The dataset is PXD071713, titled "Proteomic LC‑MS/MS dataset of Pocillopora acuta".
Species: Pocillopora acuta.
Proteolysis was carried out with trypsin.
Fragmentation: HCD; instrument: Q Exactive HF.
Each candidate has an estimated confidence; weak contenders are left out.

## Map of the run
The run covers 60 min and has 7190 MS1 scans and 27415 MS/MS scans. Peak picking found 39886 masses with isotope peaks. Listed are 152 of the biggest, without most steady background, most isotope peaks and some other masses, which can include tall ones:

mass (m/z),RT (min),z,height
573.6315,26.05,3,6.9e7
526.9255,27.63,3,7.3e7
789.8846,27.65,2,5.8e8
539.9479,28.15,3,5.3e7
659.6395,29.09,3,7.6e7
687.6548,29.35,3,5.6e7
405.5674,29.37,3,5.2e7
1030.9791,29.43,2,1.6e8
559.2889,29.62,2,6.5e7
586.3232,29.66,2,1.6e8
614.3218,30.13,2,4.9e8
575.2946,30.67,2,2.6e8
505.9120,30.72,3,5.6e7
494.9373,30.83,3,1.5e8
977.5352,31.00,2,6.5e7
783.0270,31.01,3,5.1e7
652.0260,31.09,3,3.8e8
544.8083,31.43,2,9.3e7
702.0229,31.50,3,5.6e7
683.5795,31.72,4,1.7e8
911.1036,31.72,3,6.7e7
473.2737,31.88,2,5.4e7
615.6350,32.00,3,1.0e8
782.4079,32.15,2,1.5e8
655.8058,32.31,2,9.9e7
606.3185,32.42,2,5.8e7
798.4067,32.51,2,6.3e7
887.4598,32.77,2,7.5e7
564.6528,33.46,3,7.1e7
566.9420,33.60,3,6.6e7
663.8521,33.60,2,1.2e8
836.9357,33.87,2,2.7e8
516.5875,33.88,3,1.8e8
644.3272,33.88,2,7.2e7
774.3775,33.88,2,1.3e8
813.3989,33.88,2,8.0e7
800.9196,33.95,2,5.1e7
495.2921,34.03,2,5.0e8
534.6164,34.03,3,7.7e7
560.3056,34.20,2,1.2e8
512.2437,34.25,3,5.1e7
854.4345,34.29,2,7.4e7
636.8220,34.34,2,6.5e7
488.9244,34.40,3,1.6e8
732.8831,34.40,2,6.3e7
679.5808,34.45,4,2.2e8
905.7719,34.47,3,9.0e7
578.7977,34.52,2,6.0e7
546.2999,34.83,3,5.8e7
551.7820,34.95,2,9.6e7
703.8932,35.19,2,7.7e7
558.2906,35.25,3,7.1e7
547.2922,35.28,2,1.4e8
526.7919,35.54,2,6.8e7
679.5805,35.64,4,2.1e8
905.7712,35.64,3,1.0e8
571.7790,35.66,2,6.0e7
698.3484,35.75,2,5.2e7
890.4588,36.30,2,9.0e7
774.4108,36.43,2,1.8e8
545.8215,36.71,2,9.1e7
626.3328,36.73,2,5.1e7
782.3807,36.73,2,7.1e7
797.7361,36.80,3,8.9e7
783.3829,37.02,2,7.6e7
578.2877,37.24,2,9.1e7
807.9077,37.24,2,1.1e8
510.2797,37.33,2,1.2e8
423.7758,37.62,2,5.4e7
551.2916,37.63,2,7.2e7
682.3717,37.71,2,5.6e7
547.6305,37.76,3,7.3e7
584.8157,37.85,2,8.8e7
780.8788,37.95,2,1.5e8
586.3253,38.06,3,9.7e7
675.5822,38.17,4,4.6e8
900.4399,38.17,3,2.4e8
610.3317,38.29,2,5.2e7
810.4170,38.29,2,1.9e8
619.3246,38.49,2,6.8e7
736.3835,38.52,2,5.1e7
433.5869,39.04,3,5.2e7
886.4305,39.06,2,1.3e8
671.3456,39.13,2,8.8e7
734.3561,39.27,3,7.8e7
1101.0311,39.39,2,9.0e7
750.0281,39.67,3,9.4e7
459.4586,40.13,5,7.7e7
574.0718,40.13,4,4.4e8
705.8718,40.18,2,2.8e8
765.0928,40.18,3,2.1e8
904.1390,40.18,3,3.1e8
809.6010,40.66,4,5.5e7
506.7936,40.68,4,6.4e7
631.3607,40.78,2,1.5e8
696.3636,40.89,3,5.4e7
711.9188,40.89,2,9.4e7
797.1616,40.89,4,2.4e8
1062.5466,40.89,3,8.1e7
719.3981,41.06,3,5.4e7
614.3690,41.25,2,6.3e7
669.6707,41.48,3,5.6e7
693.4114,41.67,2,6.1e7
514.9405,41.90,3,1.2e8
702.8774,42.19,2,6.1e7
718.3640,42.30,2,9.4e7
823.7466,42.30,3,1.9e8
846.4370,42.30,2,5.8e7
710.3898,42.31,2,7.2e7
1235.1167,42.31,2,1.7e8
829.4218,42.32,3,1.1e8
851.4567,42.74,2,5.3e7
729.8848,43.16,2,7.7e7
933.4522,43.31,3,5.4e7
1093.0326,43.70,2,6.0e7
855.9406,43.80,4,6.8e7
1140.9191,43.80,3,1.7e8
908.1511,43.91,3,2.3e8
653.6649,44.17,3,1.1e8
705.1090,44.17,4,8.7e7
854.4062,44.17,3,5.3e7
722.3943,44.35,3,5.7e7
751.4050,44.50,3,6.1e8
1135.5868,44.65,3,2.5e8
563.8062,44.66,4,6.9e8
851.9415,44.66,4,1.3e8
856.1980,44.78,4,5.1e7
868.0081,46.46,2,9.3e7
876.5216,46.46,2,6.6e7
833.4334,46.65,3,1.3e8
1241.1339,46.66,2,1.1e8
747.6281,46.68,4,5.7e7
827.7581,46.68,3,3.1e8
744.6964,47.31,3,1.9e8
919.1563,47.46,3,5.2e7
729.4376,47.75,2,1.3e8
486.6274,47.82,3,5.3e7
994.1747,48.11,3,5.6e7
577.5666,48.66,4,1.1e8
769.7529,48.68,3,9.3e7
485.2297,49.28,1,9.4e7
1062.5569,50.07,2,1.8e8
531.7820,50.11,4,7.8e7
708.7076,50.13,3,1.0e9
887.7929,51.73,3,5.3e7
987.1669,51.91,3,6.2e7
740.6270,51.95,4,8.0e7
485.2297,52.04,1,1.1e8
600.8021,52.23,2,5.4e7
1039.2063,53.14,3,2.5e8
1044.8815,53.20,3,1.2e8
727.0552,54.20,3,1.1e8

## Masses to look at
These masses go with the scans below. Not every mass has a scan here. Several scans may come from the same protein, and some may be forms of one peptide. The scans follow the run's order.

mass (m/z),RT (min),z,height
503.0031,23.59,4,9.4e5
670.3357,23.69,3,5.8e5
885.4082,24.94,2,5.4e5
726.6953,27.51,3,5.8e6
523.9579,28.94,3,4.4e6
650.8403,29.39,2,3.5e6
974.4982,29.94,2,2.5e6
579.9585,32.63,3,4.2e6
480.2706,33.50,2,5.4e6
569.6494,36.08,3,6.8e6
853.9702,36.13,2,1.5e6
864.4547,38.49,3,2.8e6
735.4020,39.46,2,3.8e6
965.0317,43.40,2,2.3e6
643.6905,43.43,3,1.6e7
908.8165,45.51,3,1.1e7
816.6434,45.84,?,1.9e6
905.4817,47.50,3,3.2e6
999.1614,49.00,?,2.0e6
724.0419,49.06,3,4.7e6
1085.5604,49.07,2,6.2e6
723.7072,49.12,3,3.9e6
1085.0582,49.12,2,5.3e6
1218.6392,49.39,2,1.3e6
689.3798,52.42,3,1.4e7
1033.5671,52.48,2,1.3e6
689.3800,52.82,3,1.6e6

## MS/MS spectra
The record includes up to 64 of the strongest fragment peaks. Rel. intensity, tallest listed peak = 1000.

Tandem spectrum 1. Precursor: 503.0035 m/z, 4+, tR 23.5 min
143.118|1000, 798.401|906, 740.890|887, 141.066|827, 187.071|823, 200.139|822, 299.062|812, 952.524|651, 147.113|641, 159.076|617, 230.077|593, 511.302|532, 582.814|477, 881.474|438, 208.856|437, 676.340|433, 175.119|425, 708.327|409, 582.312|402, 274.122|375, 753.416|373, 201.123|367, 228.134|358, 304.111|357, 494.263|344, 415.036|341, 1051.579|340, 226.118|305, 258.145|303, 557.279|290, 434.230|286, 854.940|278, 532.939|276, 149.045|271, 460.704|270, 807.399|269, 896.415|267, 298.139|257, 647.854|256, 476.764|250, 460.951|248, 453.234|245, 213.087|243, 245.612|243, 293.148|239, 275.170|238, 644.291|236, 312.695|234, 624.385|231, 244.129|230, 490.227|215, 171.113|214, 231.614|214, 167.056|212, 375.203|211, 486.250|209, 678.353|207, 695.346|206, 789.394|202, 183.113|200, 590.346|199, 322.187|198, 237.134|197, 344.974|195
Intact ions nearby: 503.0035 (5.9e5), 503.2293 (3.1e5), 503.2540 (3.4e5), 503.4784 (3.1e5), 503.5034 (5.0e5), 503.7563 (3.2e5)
Best match: ADNLDGEDKVAQEIHVQK (near certain, 99%)
From: Sodium/calcium exchanger membrane region domain-containing protein (pdam_00014720, A0A3M6U3W7, Pocillopora damicornis)
Labelled peaks: y1 +K at 147.113, y2 +Q at 275.170, y4 +HV at 511.302, y5 +I at 624.385, y5(2+) at 312.695, y6 +E at 753.416, y7 +Q at 881.474, y8 +A at 952.524, y8(2+) at 476.764, y9 +V at 1051.579, y10(2+) +K at 590.346, y11(2+) +D at 647.854, y13(2+) +GE at 740.890, y13(3+) at 494.263, y14(2+) +D at 798.401, y15(2+) +L at 854.940, b2 +AD at 187.071, y2-17 at 258.145, y14-18(2+) at 789.394, a2 at 159.076

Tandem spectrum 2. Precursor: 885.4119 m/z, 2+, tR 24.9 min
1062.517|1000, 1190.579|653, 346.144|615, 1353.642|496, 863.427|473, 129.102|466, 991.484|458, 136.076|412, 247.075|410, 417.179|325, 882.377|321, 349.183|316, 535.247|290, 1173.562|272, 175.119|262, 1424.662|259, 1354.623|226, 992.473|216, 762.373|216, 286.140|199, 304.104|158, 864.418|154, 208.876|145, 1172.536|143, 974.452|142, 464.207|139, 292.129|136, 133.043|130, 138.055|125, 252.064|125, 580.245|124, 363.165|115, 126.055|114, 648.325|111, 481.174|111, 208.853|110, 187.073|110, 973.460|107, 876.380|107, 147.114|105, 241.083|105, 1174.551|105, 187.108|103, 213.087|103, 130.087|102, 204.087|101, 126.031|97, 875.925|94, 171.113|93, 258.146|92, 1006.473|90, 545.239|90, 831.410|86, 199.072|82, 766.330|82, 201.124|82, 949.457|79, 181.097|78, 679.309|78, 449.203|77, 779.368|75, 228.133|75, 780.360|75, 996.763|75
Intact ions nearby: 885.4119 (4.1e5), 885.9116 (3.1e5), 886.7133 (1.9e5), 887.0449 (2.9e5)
Best match: MDVAYQAQTNIADSSR (near certain, 99%)
From: Band 7 domain-containing protein (PMEA_00025158, A0AAU9XNP6, Pocillopora meandrina)
Labelled peaks: y1 +R at 175.119, y3 +SS at 349.183, y4 +D at 464.207, y5 +A at 535.247, y6 +I at 648.325, y7 +N at 762.373, y8 +T at 863.427, y9 +Q at 991.484, y10 +A at 1062.517, y11 +Q at 1190.579, y12 +Y at 1353.642, y13 +A at 1424.662, b2 +MD at 247.075, b3 +V at 346.144, b4 +A at 417.179, b5 +Y at 580.245, y9-18 at 973.460, y9-17 at 974.452, y11-17 at 1173.562, VA internal at 171.113, AD internal at 187.073, NI internal at 228.133, DVA internal at 286.140, YQ internal at 292.129, AYQ internal at 363.165, DVAY internal at 449.203, imm(Y) at 136.076

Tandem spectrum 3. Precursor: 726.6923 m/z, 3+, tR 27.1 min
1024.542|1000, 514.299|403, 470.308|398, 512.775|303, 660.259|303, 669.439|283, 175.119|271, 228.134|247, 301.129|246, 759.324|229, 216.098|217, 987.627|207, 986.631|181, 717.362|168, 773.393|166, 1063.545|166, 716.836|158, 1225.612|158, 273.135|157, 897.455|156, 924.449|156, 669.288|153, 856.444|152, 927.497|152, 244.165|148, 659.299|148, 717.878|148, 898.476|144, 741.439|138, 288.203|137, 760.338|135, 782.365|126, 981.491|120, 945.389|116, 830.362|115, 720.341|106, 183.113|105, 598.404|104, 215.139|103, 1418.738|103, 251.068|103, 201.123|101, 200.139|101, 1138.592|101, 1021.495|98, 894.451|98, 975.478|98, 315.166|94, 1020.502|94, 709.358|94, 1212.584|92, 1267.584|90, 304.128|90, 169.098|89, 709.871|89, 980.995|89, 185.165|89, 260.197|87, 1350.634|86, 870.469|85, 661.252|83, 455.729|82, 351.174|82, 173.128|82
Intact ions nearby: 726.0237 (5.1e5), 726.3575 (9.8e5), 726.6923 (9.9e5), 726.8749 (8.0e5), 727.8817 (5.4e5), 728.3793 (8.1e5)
Best match: HYTEEVADSDDETIKLAIK via the M+1 peak (very likely, 85%)
From: Proteasome subunit alpha type (pdam_00017380, A0A3M6UKC8, Pocillopora damicornis)
Labelled peaks: y2 +IK at 260.197, y13 at 1418.738, y13(2+) at 709.871, y18(2+) at 1020.502, b2 +HY at 301.129, b5 +TEE at 660.259, b6 +V at 759.324, b7 +A at 830.362, b8 +D at 945.389, a2 at 273.135

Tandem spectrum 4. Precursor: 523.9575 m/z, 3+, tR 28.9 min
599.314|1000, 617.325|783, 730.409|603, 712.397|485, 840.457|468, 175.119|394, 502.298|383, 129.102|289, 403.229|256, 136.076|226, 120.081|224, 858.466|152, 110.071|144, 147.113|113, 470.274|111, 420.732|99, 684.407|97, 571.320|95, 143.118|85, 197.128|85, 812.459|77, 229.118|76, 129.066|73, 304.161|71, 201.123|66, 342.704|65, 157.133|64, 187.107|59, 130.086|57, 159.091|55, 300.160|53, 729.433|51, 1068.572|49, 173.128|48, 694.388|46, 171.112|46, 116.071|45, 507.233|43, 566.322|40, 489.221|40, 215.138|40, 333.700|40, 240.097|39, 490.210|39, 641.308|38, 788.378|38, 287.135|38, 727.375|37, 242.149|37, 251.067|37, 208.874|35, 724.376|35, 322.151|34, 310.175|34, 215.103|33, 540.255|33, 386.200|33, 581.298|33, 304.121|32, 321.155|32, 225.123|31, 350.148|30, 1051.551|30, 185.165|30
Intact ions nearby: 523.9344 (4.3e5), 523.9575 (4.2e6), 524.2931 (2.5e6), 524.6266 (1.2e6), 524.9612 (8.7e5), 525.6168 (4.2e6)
Best match: IRAEEIQIDVVER (near certain, 99%)
From: Band 7 domain-containing protein (PMEA_00025158, A0AAU9XNP6, Pocillopora meandrina)
Labelled peaks: y1 +R at 175.119, y2 +E at 304.161, y3 +V at 403.229, y4 +V at 502.298, y5 +D at 617.325, y6 +I at 730.409, y7 +Q at 858.466, b4 at 470.274, b5 +E at 599.314, b5(2+) at 300.160, b6 +I at 712.397, b7 +Q at 840.457, b7(2+) at 420.732, b9 +ID at 1068.572, y2-17 at 287.135, y3-17 at 386.200, b5-18 at 581.298, b6-18 at 694.388, a5 at 571.320, a6 at 684.407, a7 at 812.459, DV-28 internal at 187.107, ID-28 internal at 201.123, DV internal at 215.103, ID internal at 229.118, IQ internal at 242.149

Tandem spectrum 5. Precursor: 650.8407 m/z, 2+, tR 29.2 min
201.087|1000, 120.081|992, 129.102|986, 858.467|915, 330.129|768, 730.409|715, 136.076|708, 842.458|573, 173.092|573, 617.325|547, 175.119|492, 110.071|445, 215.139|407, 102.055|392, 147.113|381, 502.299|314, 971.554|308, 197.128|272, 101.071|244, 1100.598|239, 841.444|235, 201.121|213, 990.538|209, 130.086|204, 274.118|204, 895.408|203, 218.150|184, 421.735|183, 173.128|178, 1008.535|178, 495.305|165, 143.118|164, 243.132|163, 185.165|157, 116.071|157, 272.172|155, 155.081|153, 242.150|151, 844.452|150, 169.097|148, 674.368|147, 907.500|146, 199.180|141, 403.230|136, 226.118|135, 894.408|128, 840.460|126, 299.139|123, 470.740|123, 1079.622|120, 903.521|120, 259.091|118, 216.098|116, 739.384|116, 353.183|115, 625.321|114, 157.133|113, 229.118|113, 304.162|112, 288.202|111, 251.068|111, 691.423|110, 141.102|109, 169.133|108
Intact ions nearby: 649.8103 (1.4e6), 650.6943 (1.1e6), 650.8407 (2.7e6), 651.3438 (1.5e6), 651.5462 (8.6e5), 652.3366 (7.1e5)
Compared with scan 4, this peptide measures about 269.18 Da lighter. Recurring here: that scan's y1, y2, y3, y4, y5, y6 and y7. Shifted by that mass: that scan's b4 to 201.087 (b2 here), b5 to 330.129 (b3 here).
Best match: AEEIQIDVVER (near certain, 99%)
From: Band 7 domain-containing protein (PMEA_00025158, A0AAU9XNP6, Pocillopora meandrina)
Labelled peaks: y1 +R at 175.119, y2 +E at 304.162, y3 +V at 403.230, y4 +V at 502.299, y5 +D at 617.325, y6 +I at 730.409, y7 +Q at 858.467, y8 +I at 971.554, y9 +E at 1100.598, b2 +AE at 201.087, b3 +E at 330.129, y7-18 at 840.460, y7-17 at 841.444, a2 at 173.092, imm(Q) at 101.071, imm(E) at 102.055

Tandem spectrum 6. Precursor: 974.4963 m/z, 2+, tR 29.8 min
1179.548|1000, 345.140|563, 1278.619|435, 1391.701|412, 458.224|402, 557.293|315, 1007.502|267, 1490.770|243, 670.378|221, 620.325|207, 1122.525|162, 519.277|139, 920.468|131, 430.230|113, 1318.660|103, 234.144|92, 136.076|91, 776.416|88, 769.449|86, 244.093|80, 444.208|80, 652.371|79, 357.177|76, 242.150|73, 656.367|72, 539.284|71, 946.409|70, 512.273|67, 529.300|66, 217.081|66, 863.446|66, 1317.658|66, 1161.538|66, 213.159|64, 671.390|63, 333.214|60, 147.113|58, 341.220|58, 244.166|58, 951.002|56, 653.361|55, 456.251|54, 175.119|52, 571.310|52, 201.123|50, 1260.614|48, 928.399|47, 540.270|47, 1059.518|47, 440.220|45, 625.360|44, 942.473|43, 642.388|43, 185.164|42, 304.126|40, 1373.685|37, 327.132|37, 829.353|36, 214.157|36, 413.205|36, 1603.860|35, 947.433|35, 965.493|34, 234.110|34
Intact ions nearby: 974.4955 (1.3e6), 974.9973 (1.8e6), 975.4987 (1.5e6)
Best match: TDQIVLVGDSGSGVTGEVSK (near certain, 99%)
From: Band 7 domain-containing protein (PMEA_00025158, A0AAU9XNP6, Pocillopora meandrina)
Labelled peaks: y1 +K at 147.113, y2 +S at 234.144, y3 +V at 333.214, y5 +GE at 519.277, y6 +T at 620.325, y8 +GV at 776.416, y9 +S at 863.446, y10 +G at 920.468, y11 +S at 1007.502, y12 +D at 1122.525, y13 +G at 1179.548, y14 +V at 1278.619, y15 +L at 1391.701, y16 +V at 1490.770, y17 +I at 1603.860, b2 +TD at 217.081, b3 +Q at 345.140, b4 +I at 458.224, b5 +V at 557.293, b6 +L at 670.378, b7 +V at 769.449, y13-18 at 1161.538, y14-18 at 1260.614, y15-18 at 1373.685, b3-18 at 327.132, b5-18 at 539.284, b5-17 at 540.270, b6-18 at 652.371, a4 at 430.230, a5 at 529.300, parent-18(2+) at 965.493, IV-28 internal at 185.164, VT internal at 201.123, IV internal at 213.159, QI-28 internal at 214.157, QI internal at 242.150, DQ internal at 244.093, QIV internal at 341.220, DQI internal at 357.177

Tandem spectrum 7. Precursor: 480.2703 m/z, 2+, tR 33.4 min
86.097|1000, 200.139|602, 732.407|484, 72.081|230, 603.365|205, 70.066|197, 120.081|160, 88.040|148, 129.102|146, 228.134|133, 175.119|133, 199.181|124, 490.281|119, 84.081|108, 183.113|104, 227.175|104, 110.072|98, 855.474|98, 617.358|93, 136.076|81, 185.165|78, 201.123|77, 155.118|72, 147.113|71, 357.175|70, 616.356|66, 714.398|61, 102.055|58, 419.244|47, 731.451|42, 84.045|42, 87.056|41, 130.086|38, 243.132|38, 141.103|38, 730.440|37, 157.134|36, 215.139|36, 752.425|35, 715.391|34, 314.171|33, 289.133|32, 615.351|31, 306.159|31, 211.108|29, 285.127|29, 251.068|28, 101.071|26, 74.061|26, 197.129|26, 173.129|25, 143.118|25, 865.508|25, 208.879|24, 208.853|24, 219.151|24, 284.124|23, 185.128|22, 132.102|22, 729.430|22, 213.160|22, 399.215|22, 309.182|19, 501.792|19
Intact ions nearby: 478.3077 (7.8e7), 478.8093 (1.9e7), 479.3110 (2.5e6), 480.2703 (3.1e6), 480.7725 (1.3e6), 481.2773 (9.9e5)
Best match: NIELAIMR (near certain, 99%)
From: Proteasome subunit alpha type (pdam_00017380, A0A3M6UKC8, Pocillopora damicornis)
Labelled peaks: y1 +R at 175.119, y2 +M at 306.159, y3 +I at 419.244, y4 +A at 490.281, y5 +L at 603.365, y6 +E at 732.407, b2 +NI at 228.134, b3 +E at 357.175, y2-17 at 289.133, y6-18 at 714.398, b2-17 at 211.108, a1 at 87.056, a2 at 200.139, LA-28 internal at 157.134, LA internal at 185.128, IE-28 internal at 215.139, IE internal at 243.132, ELA internal at 314.171, imm(E-18) at 84.045, imm(L/I) at 86.097, imm(E) at 102.055

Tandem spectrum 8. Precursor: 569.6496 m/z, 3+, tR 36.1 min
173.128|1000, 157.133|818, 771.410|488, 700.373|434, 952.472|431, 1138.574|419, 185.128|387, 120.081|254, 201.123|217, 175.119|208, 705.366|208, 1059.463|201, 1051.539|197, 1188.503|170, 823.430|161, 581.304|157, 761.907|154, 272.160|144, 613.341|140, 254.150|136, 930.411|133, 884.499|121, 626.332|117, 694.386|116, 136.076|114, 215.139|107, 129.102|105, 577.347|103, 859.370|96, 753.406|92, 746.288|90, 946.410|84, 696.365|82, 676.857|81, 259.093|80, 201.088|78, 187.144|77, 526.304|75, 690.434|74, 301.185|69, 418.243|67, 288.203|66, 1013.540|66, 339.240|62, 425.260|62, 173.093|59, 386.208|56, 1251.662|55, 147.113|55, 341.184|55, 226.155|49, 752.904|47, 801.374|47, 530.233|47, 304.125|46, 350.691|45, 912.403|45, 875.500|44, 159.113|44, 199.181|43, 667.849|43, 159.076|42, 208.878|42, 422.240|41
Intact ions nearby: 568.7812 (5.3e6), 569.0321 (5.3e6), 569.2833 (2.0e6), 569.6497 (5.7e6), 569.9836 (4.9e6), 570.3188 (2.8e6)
Best match: AILGTLSVEEIYKDR (near certain, 99%)
From: Band 7 domain-containing protein (PMEA_00025158, A0AAU9XNP6, Pocillopora meandrina)
Labelled peaks: y1 +R at 175.119, y3 +KD at 418.243, y4 +Y at 581.304, y5 +I at 694.386, y6 +E at 823.430, y7 +E at 952.472, y8 +V at 1051.539, y9 +S at 1138.574, y10 +L at 1251.662, y10(2+) at 626.332, y11(2+) +T at 676.857, y12(2+) +G at 705.366, y13(2+) +L at 761.907, b2 +AI at 185.128, b9 at 884.499, b10 +E at 1013.540, y11-18(2+) at 667.849, y12-18(2+) at 696.365, y13-18(2+) at 752.904, a2 at 157.133, GT internal at 159.076, TL-28 internal at 187.144, TL internal at 215.139, LGT-18 internal at 254.150, EE internal at 259.093, LGT internal at 272.160, imm(Y) at 136.076
Probable second peptide in the scan: SLESERDELAEELASSTHLR (4+, m/z 568.78): b2 at 201.123, y2 at 288.203, y3 at 425.260, y5 at 613.341, y6 at 700.373, y7 at 771.410, b8 at 946.410

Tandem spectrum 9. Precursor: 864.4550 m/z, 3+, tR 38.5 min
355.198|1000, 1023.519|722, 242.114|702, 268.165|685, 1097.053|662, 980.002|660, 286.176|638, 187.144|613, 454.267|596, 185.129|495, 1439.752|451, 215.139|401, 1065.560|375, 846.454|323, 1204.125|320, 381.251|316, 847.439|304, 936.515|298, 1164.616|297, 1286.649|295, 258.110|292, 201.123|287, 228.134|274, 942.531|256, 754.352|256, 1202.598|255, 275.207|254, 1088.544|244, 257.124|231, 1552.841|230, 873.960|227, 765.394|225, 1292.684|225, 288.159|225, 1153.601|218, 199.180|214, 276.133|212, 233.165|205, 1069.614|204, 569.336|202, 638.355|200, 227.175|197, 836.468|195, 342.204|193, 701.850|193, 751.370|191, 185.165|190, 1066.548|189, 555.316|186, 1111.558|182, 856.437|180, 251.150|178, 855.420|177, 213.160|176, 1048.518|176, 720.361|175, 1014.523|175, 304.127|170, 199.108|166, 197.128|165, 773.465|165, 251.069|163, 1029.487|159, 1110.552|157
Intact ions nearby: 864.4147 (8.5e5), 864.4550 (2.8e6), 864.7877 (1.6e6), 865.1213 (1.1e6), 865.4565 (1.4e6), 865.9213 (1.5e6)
Best match: AITIFSPDGHLFQVEYAQEAVKK (near certain, 99%)
From: Proteasome subunit alpha type (pdam_00017380, A0A3M6UKC8, Pocillopora damicornis)
Labelled peaks: y2 +KK at 275.207, y8 at 936.515, y9 +E at 1065.560, y10 +V at 1164.616, y11 +Q at 1292.684, y12 +F at 1439.752, y13 +L at 1552.841, y15(2+) +GH at 873.960, y17(2+) +PD at 980.002, y18(2+) +S at 1023.519, y19(2+) +F at 1097.053, y20(2+) +I at 1153.601, y21(2+) +T at 1204.125, b2 +AI at 185.129, b3 +T at 286.176, y18-18(2+) at 1014.523, y19-17(2+) at 1088.544, b3-18 at 268.165, b4-18 at 381.251, IT-28 internal at 187.144, IT-18 internal at 197.128, IT internal at 215.139, QV internal at 228.134, HL internal at 251.150, QE internal at 258.110, FQ internal at 276.133

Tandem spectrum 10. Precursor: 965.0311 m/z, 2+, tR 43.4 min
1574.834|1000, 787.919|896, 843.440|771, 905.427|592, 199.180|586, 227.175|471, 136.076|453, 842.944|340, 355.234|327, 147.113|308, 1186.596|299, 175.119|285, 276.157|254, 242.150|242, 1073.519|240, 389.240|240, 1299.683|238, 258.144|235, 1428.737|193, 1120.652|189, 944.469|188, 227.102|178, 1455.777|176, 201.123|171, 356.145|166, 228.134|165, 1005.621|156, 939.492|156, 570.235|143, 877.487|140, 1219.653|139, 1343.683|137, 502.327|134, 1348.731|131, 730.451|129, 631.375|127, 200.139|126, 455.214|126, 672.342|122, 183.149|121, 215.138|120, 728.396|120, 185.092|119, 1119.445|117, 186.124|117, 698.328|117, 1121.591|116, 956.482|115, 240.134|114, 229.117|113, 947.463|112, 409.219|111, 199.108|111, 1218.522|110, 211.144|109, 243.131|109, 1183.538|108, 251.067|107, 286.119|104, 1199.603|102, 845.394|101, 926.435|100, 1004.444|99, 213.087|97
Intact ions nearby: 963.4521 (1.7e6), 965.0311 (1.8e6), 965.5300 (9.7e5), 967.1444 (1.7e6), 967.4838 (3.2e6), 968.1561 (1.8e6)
Best match: ILQPEEVDKFVEIIEK (near certain, 99%)
From: Proteasome subunit alpha type (pdam_00017380, A0A3M6UKC8, Pocillopora damicornis)
Labelled peaks: y1 +K at 147.113, y2 +E at 276.157, y3 +I at 389.240, y4 +I at 502.327, y11 at 1348.731, y13 +PE at 1574.834, y13(2+) at 787.919, b2 +IL at 227.175, b3 +Q at 355.234, y2-18 at 258.144, y14-18(2+) at 842.944, y14-17(2+) at 843.440, a2 at 199.180, PE-28 internal at 199.108, EV-28 internal at 201.123, PE internal at 227.102, EV internal at 229.117, LQ internal at 242.150, PEE internal at 356.145, PEEV internal at 455.214

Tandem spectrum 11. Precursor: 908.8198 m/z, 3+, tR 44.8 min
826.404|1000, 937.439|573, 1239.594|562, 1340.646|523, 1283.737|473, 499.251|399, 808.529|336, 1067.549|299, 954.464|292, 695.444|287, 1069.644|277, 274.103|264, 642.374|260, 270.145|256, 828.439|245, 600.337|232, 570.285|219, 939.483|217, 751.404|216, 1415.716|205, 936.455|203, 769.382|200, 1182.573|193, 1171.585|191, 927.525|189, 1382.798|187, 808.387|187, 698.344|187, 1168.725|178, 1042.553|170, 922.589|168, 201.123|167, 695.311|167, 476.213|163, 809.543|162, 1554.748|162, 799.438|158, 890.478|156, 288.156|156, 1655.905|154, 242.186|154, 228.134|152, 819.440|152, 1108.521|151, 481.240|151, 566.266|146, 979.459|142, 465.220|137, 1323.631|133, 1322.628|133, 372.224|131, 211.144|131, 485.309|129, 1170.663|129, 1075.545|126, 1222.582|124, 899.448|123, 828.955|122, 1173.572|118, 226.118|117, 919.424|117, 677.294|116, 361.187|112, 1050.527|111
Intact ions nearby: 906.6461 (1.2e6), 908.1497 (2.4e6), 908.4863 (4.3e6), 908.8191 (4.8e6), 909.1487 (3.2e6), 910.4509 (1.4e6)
Best match: unknown

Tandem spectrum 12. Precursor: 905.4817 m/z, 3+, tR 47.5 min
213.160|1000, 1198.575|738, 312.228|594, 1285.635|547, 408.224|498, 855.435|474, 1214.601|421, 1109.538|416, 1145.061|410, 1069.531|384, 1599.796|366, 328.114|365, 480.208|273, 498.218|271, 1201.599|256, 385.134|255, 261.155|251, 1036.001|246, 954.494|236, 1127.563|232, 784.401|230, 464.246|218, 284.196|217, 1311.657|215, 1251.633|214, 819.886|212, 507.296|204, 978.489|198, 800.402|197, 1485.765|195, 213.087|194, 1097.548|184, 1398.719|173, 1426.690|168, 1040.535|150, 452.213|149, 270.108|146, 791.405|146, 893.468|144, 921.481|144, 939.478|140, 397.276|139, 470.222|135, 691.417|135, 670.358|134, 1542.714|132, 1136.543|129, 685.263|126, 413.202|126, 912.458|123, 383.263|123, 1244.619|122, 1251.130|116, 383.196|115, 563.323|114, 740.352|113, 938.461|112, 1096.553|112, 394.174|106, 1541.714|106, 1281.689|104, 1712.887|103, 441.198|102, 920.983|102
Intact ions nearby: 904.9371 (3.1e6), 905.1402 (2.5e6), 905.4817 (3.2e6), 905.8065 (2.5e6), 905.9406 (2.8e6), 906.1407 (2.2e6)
Best match: VIVLAFDDQINSLASSFSDKVTTSR via the M+1 peak (very likely, 90%)
From: VWFA domain-containing protein (PMEA_00008792, A0AAU9WQN1, Pocillopora meandrina)
Labelled peaks: y4 at 464.246, y5 +V at 563.323, y6 +K at 691.417, y8 +SD at 893.468, y9 +F at 1040.535, y10 +S at 1127.563, y11 +S at 1214.601, y12 +A at 1285.635, y13 +L at 1398.719, y14 +S at 1485.765, y15 +N at 1599.796, y15(2+) at 800.402, y16 +I at 1712.887, y17(2+) +Q at 920.983, y18(2+) +D at 978.489, y19(2+) +D at 1036.001, y20(2+) +F at 1109.538, y21(2+) +A at 1145.061, y22(2+) +L at 1201.599, y23(2+) +V at 1251.130, b2 +VI at 213.160, b3 +V at 312.228, y15-18(2+) at 791.405, y17-17(2+) at 912.458, y21-17(2+) at 1136.543, VLA internal at 284.196, y17(2+) M+1 at 921.481, y23(2+) M+1 at 1251.633

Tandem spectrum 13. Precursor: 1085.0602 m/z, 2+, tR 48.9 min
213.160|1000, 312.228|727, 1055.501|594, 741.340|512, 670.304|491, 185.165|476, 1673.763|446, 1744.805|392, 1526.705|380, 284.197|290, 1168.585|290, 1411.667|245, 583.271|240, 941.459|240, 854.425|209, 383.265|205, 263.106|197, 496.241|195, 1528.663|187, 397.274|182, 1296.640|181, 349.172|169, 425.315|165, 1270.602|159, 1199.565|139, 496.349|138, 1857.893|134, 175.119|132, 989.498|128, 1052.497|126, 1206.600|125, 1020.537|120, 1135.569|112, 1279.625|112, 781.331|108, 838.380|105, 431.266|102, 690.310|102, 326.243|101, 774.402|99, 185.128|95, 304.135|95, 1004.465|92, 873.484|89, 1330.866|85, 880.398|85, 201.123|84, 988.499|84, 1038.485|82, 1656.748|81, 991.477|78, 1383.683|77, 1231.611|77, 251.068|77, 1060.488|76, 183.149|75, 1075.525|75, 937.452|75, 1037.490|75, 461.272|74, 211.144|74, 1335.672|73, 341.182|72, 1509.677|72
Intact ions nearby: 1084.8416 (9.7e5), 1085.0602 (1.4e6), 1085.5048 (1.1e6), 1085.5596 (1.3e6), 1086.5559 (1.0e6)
Best match: VIVLAFDDQINSLASSFSDK (near certain, 99%)
From: VWFA domain-containing protein (PMEA_00008792, A0AAU9WQN1, Pocillopora meandrina)
Labelled peaks: y3 +SDK at 349.172, y4 +F at 496.241, y5 +S at 583.271, y6 +S at 670.304, y7 +A at 741.340, y8 +L at 854.425, y9 +S at 941.459, y10 +N at 1055.501, y11 +I at 1168.585, y12 +Q at 1296.640, y13 +D at 1411.667, y14 +D at 1526.705, y15 +F at 1673.763, y16 +A at 1744.805, y17 +L at 1857.893, b2 +VI at 213.160, b3 +V at 312.228, b4 +L at 425.315, b5 +A at 496.349, y10-18 at 1037.490, y10-17 at 1038.485, y12-17 at 1279.625, y14-17 at 1509.677, y15-17 at 1656.748, a2 at 185.165, LA internal at 185.128, SL internal at 201.123, VLA internal at 284.197, IVL internal at 326.243, VLAF internal at 431.266

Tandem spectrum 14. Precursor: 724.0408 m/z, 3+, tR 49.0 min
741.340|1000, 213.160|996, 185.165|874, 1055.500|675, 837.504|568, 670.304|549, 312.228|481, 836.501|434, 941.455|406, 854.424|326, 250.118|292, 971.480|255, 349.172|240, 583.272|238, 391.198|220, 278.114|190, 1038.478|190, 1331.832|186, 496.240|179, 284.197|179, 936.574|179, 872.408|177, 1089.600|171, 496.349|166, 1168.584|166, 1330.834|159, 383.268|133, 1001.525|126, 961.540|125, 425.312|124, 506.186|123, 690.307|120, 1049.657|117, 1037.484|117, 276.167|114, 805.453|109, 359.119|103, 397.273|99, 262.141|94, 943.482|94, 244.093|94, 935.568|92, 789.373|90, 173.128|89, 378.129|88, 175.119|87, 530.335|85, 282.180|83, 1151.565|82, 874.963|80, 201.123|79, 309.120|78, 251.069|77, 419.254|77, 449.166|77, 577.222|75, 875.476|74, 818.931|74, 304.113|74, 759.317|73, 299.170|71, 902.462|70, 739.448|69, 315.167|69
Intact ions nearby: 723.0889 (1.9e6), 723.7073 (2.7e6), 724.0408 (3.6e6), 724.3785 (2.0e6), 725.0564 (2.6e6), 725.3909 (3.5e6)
Best match: VIVLAFDDQINSLASSFSDK via the M+1 peak (near certain, 99%)
From: VWFA domain-containing protein (PMEA_00008792, A0AAU9WQN1, Pocillopora meandrina)
Labelled peaks: y2 +DK at 262.141, y3 +S at 349.172, y4 +F at 496.240, y5 +S at 583.272, y6 +S at 670.304, y7 +A at 741.340, y8 +L at 854.424, y9 +S at 941.455, y10 +N at 1055.500, y11 +I at 1168.584, b2 +VI at 213.160, b3 +V at 312.228, b4 +L at 425.312, b5 +A at 496.349, b9 at 1001.525, y10-18 at 1037.484, y10-17 at 1038.478, y11-17 at 1151.565, a2 at 185.165, SL-28 internal at 173.128, SL internal at 201.123, DQ internal at 244.093, VLA internal at 284.197, INS internal at 315.167, DDQ internal at 359.119, FDD internal at 378.129, AFDD internal at 449.166, FDDQ internal at 506.186

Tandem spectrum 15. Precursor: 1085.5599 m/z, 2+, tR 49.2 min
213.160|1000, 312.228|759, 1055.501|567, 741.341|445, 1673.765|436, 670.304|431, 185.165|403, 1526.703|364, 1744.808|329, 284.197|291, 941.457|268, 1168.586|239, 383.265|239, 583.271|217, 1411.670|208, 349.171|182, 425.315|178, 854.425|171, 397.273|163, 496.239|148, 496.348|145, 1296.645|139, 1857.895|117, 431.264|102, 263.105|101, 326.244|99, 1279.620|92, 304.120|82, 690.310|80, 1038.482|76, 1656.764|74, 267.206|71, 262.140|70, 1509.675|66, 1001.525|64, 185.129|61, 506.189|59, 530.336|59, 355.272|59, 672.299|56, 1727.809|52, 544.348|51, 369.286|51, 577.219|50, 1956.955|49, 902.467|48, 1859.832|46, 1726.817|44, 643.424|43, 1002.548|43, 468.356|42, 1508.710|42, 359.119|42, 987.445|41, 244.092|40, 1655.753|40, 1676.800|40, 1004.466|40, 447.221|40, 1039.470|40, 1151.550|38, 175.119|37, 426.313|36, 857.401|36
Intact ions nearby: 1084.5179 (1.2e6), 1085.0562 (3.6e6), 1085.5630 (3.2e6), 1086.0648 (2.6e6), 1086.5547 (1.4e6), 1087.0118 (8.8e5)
Best match: VIVLAFDDQINSLASSFSDK via the M+1 peak (near certain, 99%)
From: VWFA domain-containing protein (PMEA_00008792, A0AAU9WQN1, Pocillopora meandrina)
Labelled peaks: y2 +DK at 262.140, y3 +S at 349.171, y4 +F at 496.239, y5 +S at 583.271, y6 +S at 670.304, y7 +A at 741.341, y8 +L at 854.425, y9 +S at 941.457, y10 +N at 1055.501, y11 +I at 1168.586, y12 +Q at 1296.645, y13 +D at 1411.670, y14 +D at 1526.703, y15 +F at 1673.765, y16 +A at 1744.808, y17 +L at 1857.895, y18 +V at 1956.955, b2 +VI at 213.160, b3 +V at 312.228, b4 +L at 425.315, b5 +A at 496.348, b6 +F at 643.424, b9 +DDQ at 1001.525, y10-17 at 1038.482, y11-17 at 1151.550, y12-17 at 1279.620, y14-17 at 1509.675, y15-18 at 1655.753, a2 at 185.165, a5 at 468.356, LA internal at 185.129, DQ internal at 244.092, VLA internal at 284.197, IVL internal at 326.244, DDQ internal at 359.119, VLAF internal at 431.264, LAFD internal at 447.221, FDDQ internal at 506.189, y15-18 M+1 at 1656.764

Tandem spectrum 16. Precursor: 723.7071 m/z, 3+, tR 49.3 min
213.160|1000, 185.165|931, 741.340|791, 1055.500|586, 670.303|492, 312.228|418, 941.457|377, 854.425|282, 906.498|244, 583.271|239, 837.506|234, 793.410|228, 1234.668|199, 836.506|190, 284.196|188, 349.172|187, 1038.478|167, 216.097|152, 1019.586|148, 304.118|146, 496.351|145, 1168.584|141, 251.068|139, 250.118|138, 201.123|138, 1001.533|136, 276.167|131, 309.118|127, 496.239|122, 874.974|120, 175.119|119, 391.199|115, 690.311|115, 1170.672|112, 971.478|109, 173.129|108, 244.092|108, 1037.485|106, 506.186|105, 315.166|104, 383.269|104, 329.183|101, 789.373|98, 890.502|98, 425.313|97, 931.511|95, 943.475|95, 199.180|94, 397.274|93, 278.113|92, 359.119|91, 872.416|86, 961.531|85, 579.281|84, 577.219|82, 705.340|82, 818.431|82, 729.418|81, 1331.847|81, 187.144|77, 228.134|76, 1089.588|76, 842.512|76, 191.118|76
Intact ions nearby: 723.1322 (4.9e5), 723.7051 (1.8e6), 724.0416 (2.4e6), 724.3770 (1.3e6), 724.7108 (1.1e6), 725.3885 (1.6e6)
Same neutral mass as scan 13, at another charge and at about the same time. The peaks in common include that scan's y4, y5, y6, y7, y8, y9, y10 and y11.
Best match: VIVLAFDDQINSLASSFSDK (near certain, 99%)
From: VWFA domain-containing protein (PMEA_00008792, A0AAU9WQN1, Pocillopora meandrina)
Labelled peaks: y3 +SDK at 349.172, y4 +F at 496.239, y5 +S at 583.271, y6 +S at 670.303, y7 +A at 741.340, y8 +L at 854.425, y9 +S at 941.457, y10 +N at 1055.500, y11 +I at 1168.584, b2 +VI at 213.160, b3 +V at 312.228, b4 +L at 425.313, b5 +A at 496.351, b9 at 1001.533, y10-18 at 1037.485, y10-17 at 1038.478, a2 at 185.165, SL-28 internal at 173.129, SL internal at 201.123, DQ-28 internal at 216.097, IN internal at 228.134, DQ internal at 244.092, VLA internal at 284.196, INS internal at 315.166, DDQ internal at 359.119, FDDQ internal at 506.186

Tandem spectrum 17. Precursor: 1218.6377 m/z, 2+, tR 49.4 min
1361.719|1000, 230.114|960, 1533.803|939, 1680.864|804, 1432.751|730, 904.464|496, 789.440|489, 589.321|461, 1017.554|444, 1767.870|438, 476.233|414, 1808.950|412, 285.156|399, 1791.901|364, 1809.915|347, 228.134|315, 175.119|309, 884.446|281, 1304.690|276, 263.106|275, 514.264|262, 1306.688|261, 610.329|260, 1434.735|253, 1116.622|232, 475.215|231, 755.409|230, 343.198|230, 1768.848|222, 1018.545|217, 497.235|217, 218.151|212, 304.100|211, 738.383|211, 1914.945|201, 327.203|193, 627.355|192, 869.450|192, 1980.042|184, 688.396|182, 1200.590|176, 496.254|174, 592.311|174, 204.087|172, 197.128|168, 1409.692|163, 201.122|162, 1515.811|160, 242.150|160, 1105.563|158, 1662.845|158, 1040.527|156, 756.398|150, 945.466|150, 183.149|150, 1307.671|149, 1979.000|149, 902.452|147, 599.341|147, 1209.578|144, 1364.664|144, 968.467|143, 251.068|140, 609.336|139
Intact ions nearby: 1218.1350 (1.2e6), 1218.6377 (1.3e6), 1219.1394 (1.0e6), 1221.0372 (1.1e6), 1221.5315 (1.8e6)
Best match: TQINGLQFTAGSTVIDTVIEEAK via the M+1 peak (near certain, 99%)
From: VWFA domain-containing protein (PMEA_00008792, A0AAU9WQN1, Pocillopora meandrina)
Labelled peaks: y2 +AK at 218.151, y4 +EE at 476.233, y5 +I at 589.321, y6 +V at 688.396, y7 +T at 789.440, y8 +D at 904.464, y9 +I at 1017.554, y10 +V at 1116.622, y11(2+) +T at 609.336, y12 +S at 1304.690, y13 +G at 1361.719, y14 +A at 1432.751, y15 +T at 1533.803, y16 +F at 1680.864, y17 +Q at 1808.950, y19 +GL at 1979.000, b2 +TQ at 230.114, b3 +I at 343.198, b5 +NG at 514.264, b6 +L at 627.355, b7 +Q at 755.409, y2-17 at 201.122, y15-18 at 1515.811, y16-18 at 1662.845, y17-17 at 1791.901, b5-18 at 496.254, b5-17 at 497.235, b6-17 at 610.329, b7-17 at 738.383, b8-18 at 884.446, b12-18 at 1200.590, IN internal at 228.134, QI internal at 242.150, ING internal at 285.156

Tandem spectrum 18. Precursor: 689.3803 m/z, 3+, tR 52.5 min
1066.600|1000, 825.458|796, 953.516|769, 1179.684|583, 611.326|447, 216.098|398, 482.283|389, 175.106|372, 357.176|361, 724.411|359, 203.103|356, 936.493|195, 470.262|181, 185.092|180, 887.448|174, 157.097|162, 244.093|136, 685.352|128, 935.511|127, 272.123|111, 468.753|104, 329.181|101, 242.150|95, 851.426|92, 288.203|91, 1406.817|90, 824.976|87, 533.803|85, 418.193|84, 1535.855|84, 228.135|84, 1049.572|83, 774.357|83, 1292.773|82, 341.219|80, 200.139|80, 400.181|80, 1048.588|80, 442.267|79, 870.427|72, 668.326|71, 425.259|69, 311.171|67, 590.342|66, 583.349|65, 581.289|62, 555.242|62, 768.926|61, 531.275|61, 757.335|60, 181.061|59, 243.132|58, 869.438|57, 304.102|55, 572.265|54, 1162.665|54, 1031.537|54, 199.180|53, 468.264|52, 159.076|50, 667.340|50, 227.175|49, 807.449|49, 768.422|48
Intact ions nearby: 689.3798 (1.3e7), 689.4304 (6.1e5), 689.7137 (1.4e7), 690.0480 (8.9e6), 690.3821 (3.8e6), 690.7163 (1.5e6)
Best match: TTSQIENIILQTLEGHLR (near certain, 99%)
From: Band 7 domain-containing protein (PMEA_00025158, A0AAU9XNP6, Pocillopora meandrina)
Labelled peaks: y2 +LR at 288.203, y3 +H at 425.259, y4 +G at 482.283, y5 +E at 611.326, y6 +L at 724.411, y7 +T at 825.458, y8 +Q at 953.516, y9 +L at 1066.600, y9(2+) at 533.803, y10 +I at 1179.684, y10(2+) at 590.342, y11 +I at 1292.773, y12 +N at 1406.817, y13 +E at 1535.855, y14(2+) +I at 824.976, b2 +TT at 203.103, b4 +SQ at 418.193, b5 +I at 531.275, b7 +EN at 774.357, b8 +I at 887.448, y7-18 at 807.449, y8-18 at 935.511, y8-17 at 936.493, y8-17(2+) at 468.753, y9-18 at 1048.588, y9-17 at 1049.572, y10-17 at 1162.665, b2-18 at 185.092, b3-18 at 272.123, b4-18 at 400.181, b7-17 at 757.335, b8-18 at 869.438, b8-17 at 870.427, a2 at 175.106, II-28 internal at 199.180, NI-28 internal at 200.139, SQ internal at 216.098, II internal at 227.175, NI internal at 228.135, QI internal at 242.150, IE internal at 243.132, EN internal at 244.093, SQI-18 internal at 311.171, SQI internal at 329.181, NII internal at 341.219, IEN internal at 357.176, IENI internal at 470.262

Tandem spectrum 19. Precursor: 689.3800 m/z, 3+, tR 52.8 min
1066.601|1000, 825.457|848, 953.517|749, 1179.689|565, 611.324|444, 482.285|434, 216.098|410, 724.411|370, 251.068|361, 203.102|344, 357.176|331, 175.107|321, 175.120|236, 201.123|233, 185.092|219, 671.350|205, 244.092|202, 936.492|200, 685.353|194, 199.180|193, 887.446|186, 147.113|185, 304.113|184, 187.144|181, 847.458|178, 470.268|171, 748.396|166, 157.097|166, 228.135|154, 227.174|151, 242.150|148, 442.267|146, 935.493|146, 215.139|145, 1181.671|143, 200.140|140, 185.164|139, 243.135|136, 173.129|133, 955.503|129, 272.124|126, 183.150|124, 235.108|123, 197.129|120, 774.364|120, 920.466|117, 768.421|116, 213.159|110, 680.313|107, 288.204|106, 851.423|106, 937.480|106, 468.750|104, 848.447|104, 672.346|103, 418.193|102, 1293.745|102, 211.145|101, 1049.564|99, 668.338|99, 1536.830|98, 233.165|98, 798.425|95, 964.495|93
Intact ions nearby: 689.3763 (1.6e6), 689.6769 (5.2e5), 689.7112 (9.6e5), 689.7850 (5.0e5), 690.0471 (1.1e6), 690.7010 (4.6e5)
Same precursor as scan 18 and at about the same time. Recurring here: scan 18's y2, y4, y5, y6, y7, y8, y9 and y10.
Best match: TTSQIENIILQTLEGHLR (near certain, 99%)
From: Band 7 domain-containing protein (PMEA_00025158, A0AAU9XNP6, Pocillopora meandrina)
Labelled peaks: y1 +R at 175.120, y2 +L at 288.204, y4 +GH at 482.285, y5 +E at 611.324, y6 +L at 724.411, y7 +T at 825.457, y8 +Q at 953.517, y9 +L at 1066.601, y10 +I at 1179.689, b2 +TT at 203.102, b4 +SQ at 418.193, b7 +IEN at 774.364, b8 +I at 887.446, y8-17 at 936.492, y8-17(2+) at 468.750, y9-17 at 1049.564, b2-18 at 185.092, b3-18 at 272.124, a2 at 175.107, TL-28 internal at 187.144, TL-18 internal at 197.129, II-28 internal at 199.180, NI-28 internal at 200.140, TL internal at 215.139, SQ internal at 216.098, II internal at 227.174, NI internal at 228.135, QI internal at 242.150, IE internal at 243.135, EN internal at 244.092, IEN internal at 357.176

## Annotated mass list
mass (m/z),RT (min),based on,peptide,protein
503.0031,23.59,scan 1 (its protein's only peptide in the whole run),ADNLDGEDKVAQEIHVQK,Sodium/calcium exchanger membrane region domain-containing protein (A0A3M6U3W7) (rests on one peptide)
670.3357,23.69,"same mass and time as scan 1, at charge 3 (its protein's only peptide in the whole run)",ADNLDGEDKVAQEIHVQK,Sodium/calcium exchanger membrane region domain-containing protein (A0A3M6U3W7) (rests on one peptide)
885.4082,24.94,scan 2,MDVAYQAQTNIADSSR,Band 7 domain-containing protein (A0AAU9XNP6)
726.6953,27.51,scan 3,HYTEEVADSDDETIKLAIK via the M+1 peak,Proteasome subunit alpha type (A0A3M6UKC8)
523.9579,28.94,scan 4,IRAEEIQIDVVER,Band 7 domain-containing protein (A0AAU9XNP6)
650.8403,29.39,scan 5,AEEIQIDVVER,Band 7 domain-containing protein (A0AAU9XNP6)
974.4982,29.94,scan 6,TDQIVLVGDSGSGVTGEVSK,Band 7 domain-containing protein (A0AAU9XNP6)
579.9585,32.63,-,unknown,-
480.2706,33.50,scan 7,NIELAIMR,Proteasome subunit alpha type (A0A3M6UKC8)
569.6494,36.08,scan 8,AILGTLSVEEIYKDR,Band 7 domain-containing protein (A0AAU9XNP6)
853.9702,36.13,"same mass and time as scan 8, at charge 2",AILGTLSVEEIYKDR,Band 7 domain-containing protein (A0AAU9XNP6)
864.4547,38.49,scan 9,AITIFSPDGHLFQVEYAQEAVKK,Proteasome subunit alpha type (A0A3M6UKC8)
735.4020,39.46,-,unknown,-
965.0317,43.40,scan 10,ILQPEEVDKFVEIIEK,Proteasome subunit alpha type (A0A3M6UKC8)
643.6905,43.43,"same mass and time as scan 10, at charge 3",ILQPEEVDKFVEIIEK,Proteasome subunit alpha type (A0A3M6UKC8)
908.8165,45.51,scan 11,unknown,-
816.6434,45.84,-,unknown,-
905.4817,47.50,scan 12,VIVLAFDDQINSLASSFSDKVTTSR via the M+1 peak,VWFA domain-containing protein (A0AAU9WQN1)
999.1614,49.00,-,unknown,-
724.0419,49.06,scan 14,VIVLAFDDQINSLASSFSDK via the M+1 peak,VWFA domain-containing protein (A0AAU9WQN1)
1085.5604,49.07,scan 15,VIVLAFDDQINSLASSFSDK via the M+1 peak,VWFA domain-containing protein (A0AAU9WQN1)
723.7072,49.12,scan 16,VIVLAFDDQINSLASSFSDK,VWFA domain-containing protein (A0AAU9WQN1)
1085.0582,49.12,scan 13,VIVLAFDDQINSLASSFSDK,VWFA domain-containing protein (A0AAU9WQN1)
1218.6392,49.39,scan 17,TQINGLQFTAGSTVIDTVIEEAK via the M+1 peak,VWFA domain-containing protein (A0AAU9WQN1)
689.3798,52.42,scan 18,TTSQIENIILQTLEGHLR,Band 7 domain-containing protein (A0AAU9XNP6)
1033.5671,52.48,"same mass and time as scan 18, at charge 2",TTSQIENIILQTLEGHLR,Band 7 domain-containing protein (A0AAU9XNP6)
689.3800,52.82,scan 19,TTSQIENIILQTLEGHLR,Band 7 domain-containing protein (A0AAU9XNP6)

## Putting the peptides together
- Scans 2, 4, 5, 6, 8, 18 and 19: 6 peptides of Band 7 domain-containing protein (PMEA_00025158, A0AAU9XNP6, Pocillopora meandrina). These scans cover residues 143-175, 250-265, 300-312 and 426-445 of its 527 residues.
- Scans 3, 7, 9 and 10: 4 peptides of Proteasome subunit alpha type (pdam_00017380, A0A3M6UKC8, Pocillopora damicornis). These scans cover residues 9-31, 178-196, 208-215 and 222-237 of its 256 residues.
- Scans 12, 13, 14, 15, 16 and 17: 3 peptides of VWFA domain-containing protein (PMEA_00008792, A0AAU9WQN1, Pocillopora meandrina). These scans cover residues 71-95 and 100-122 of its 269 residues.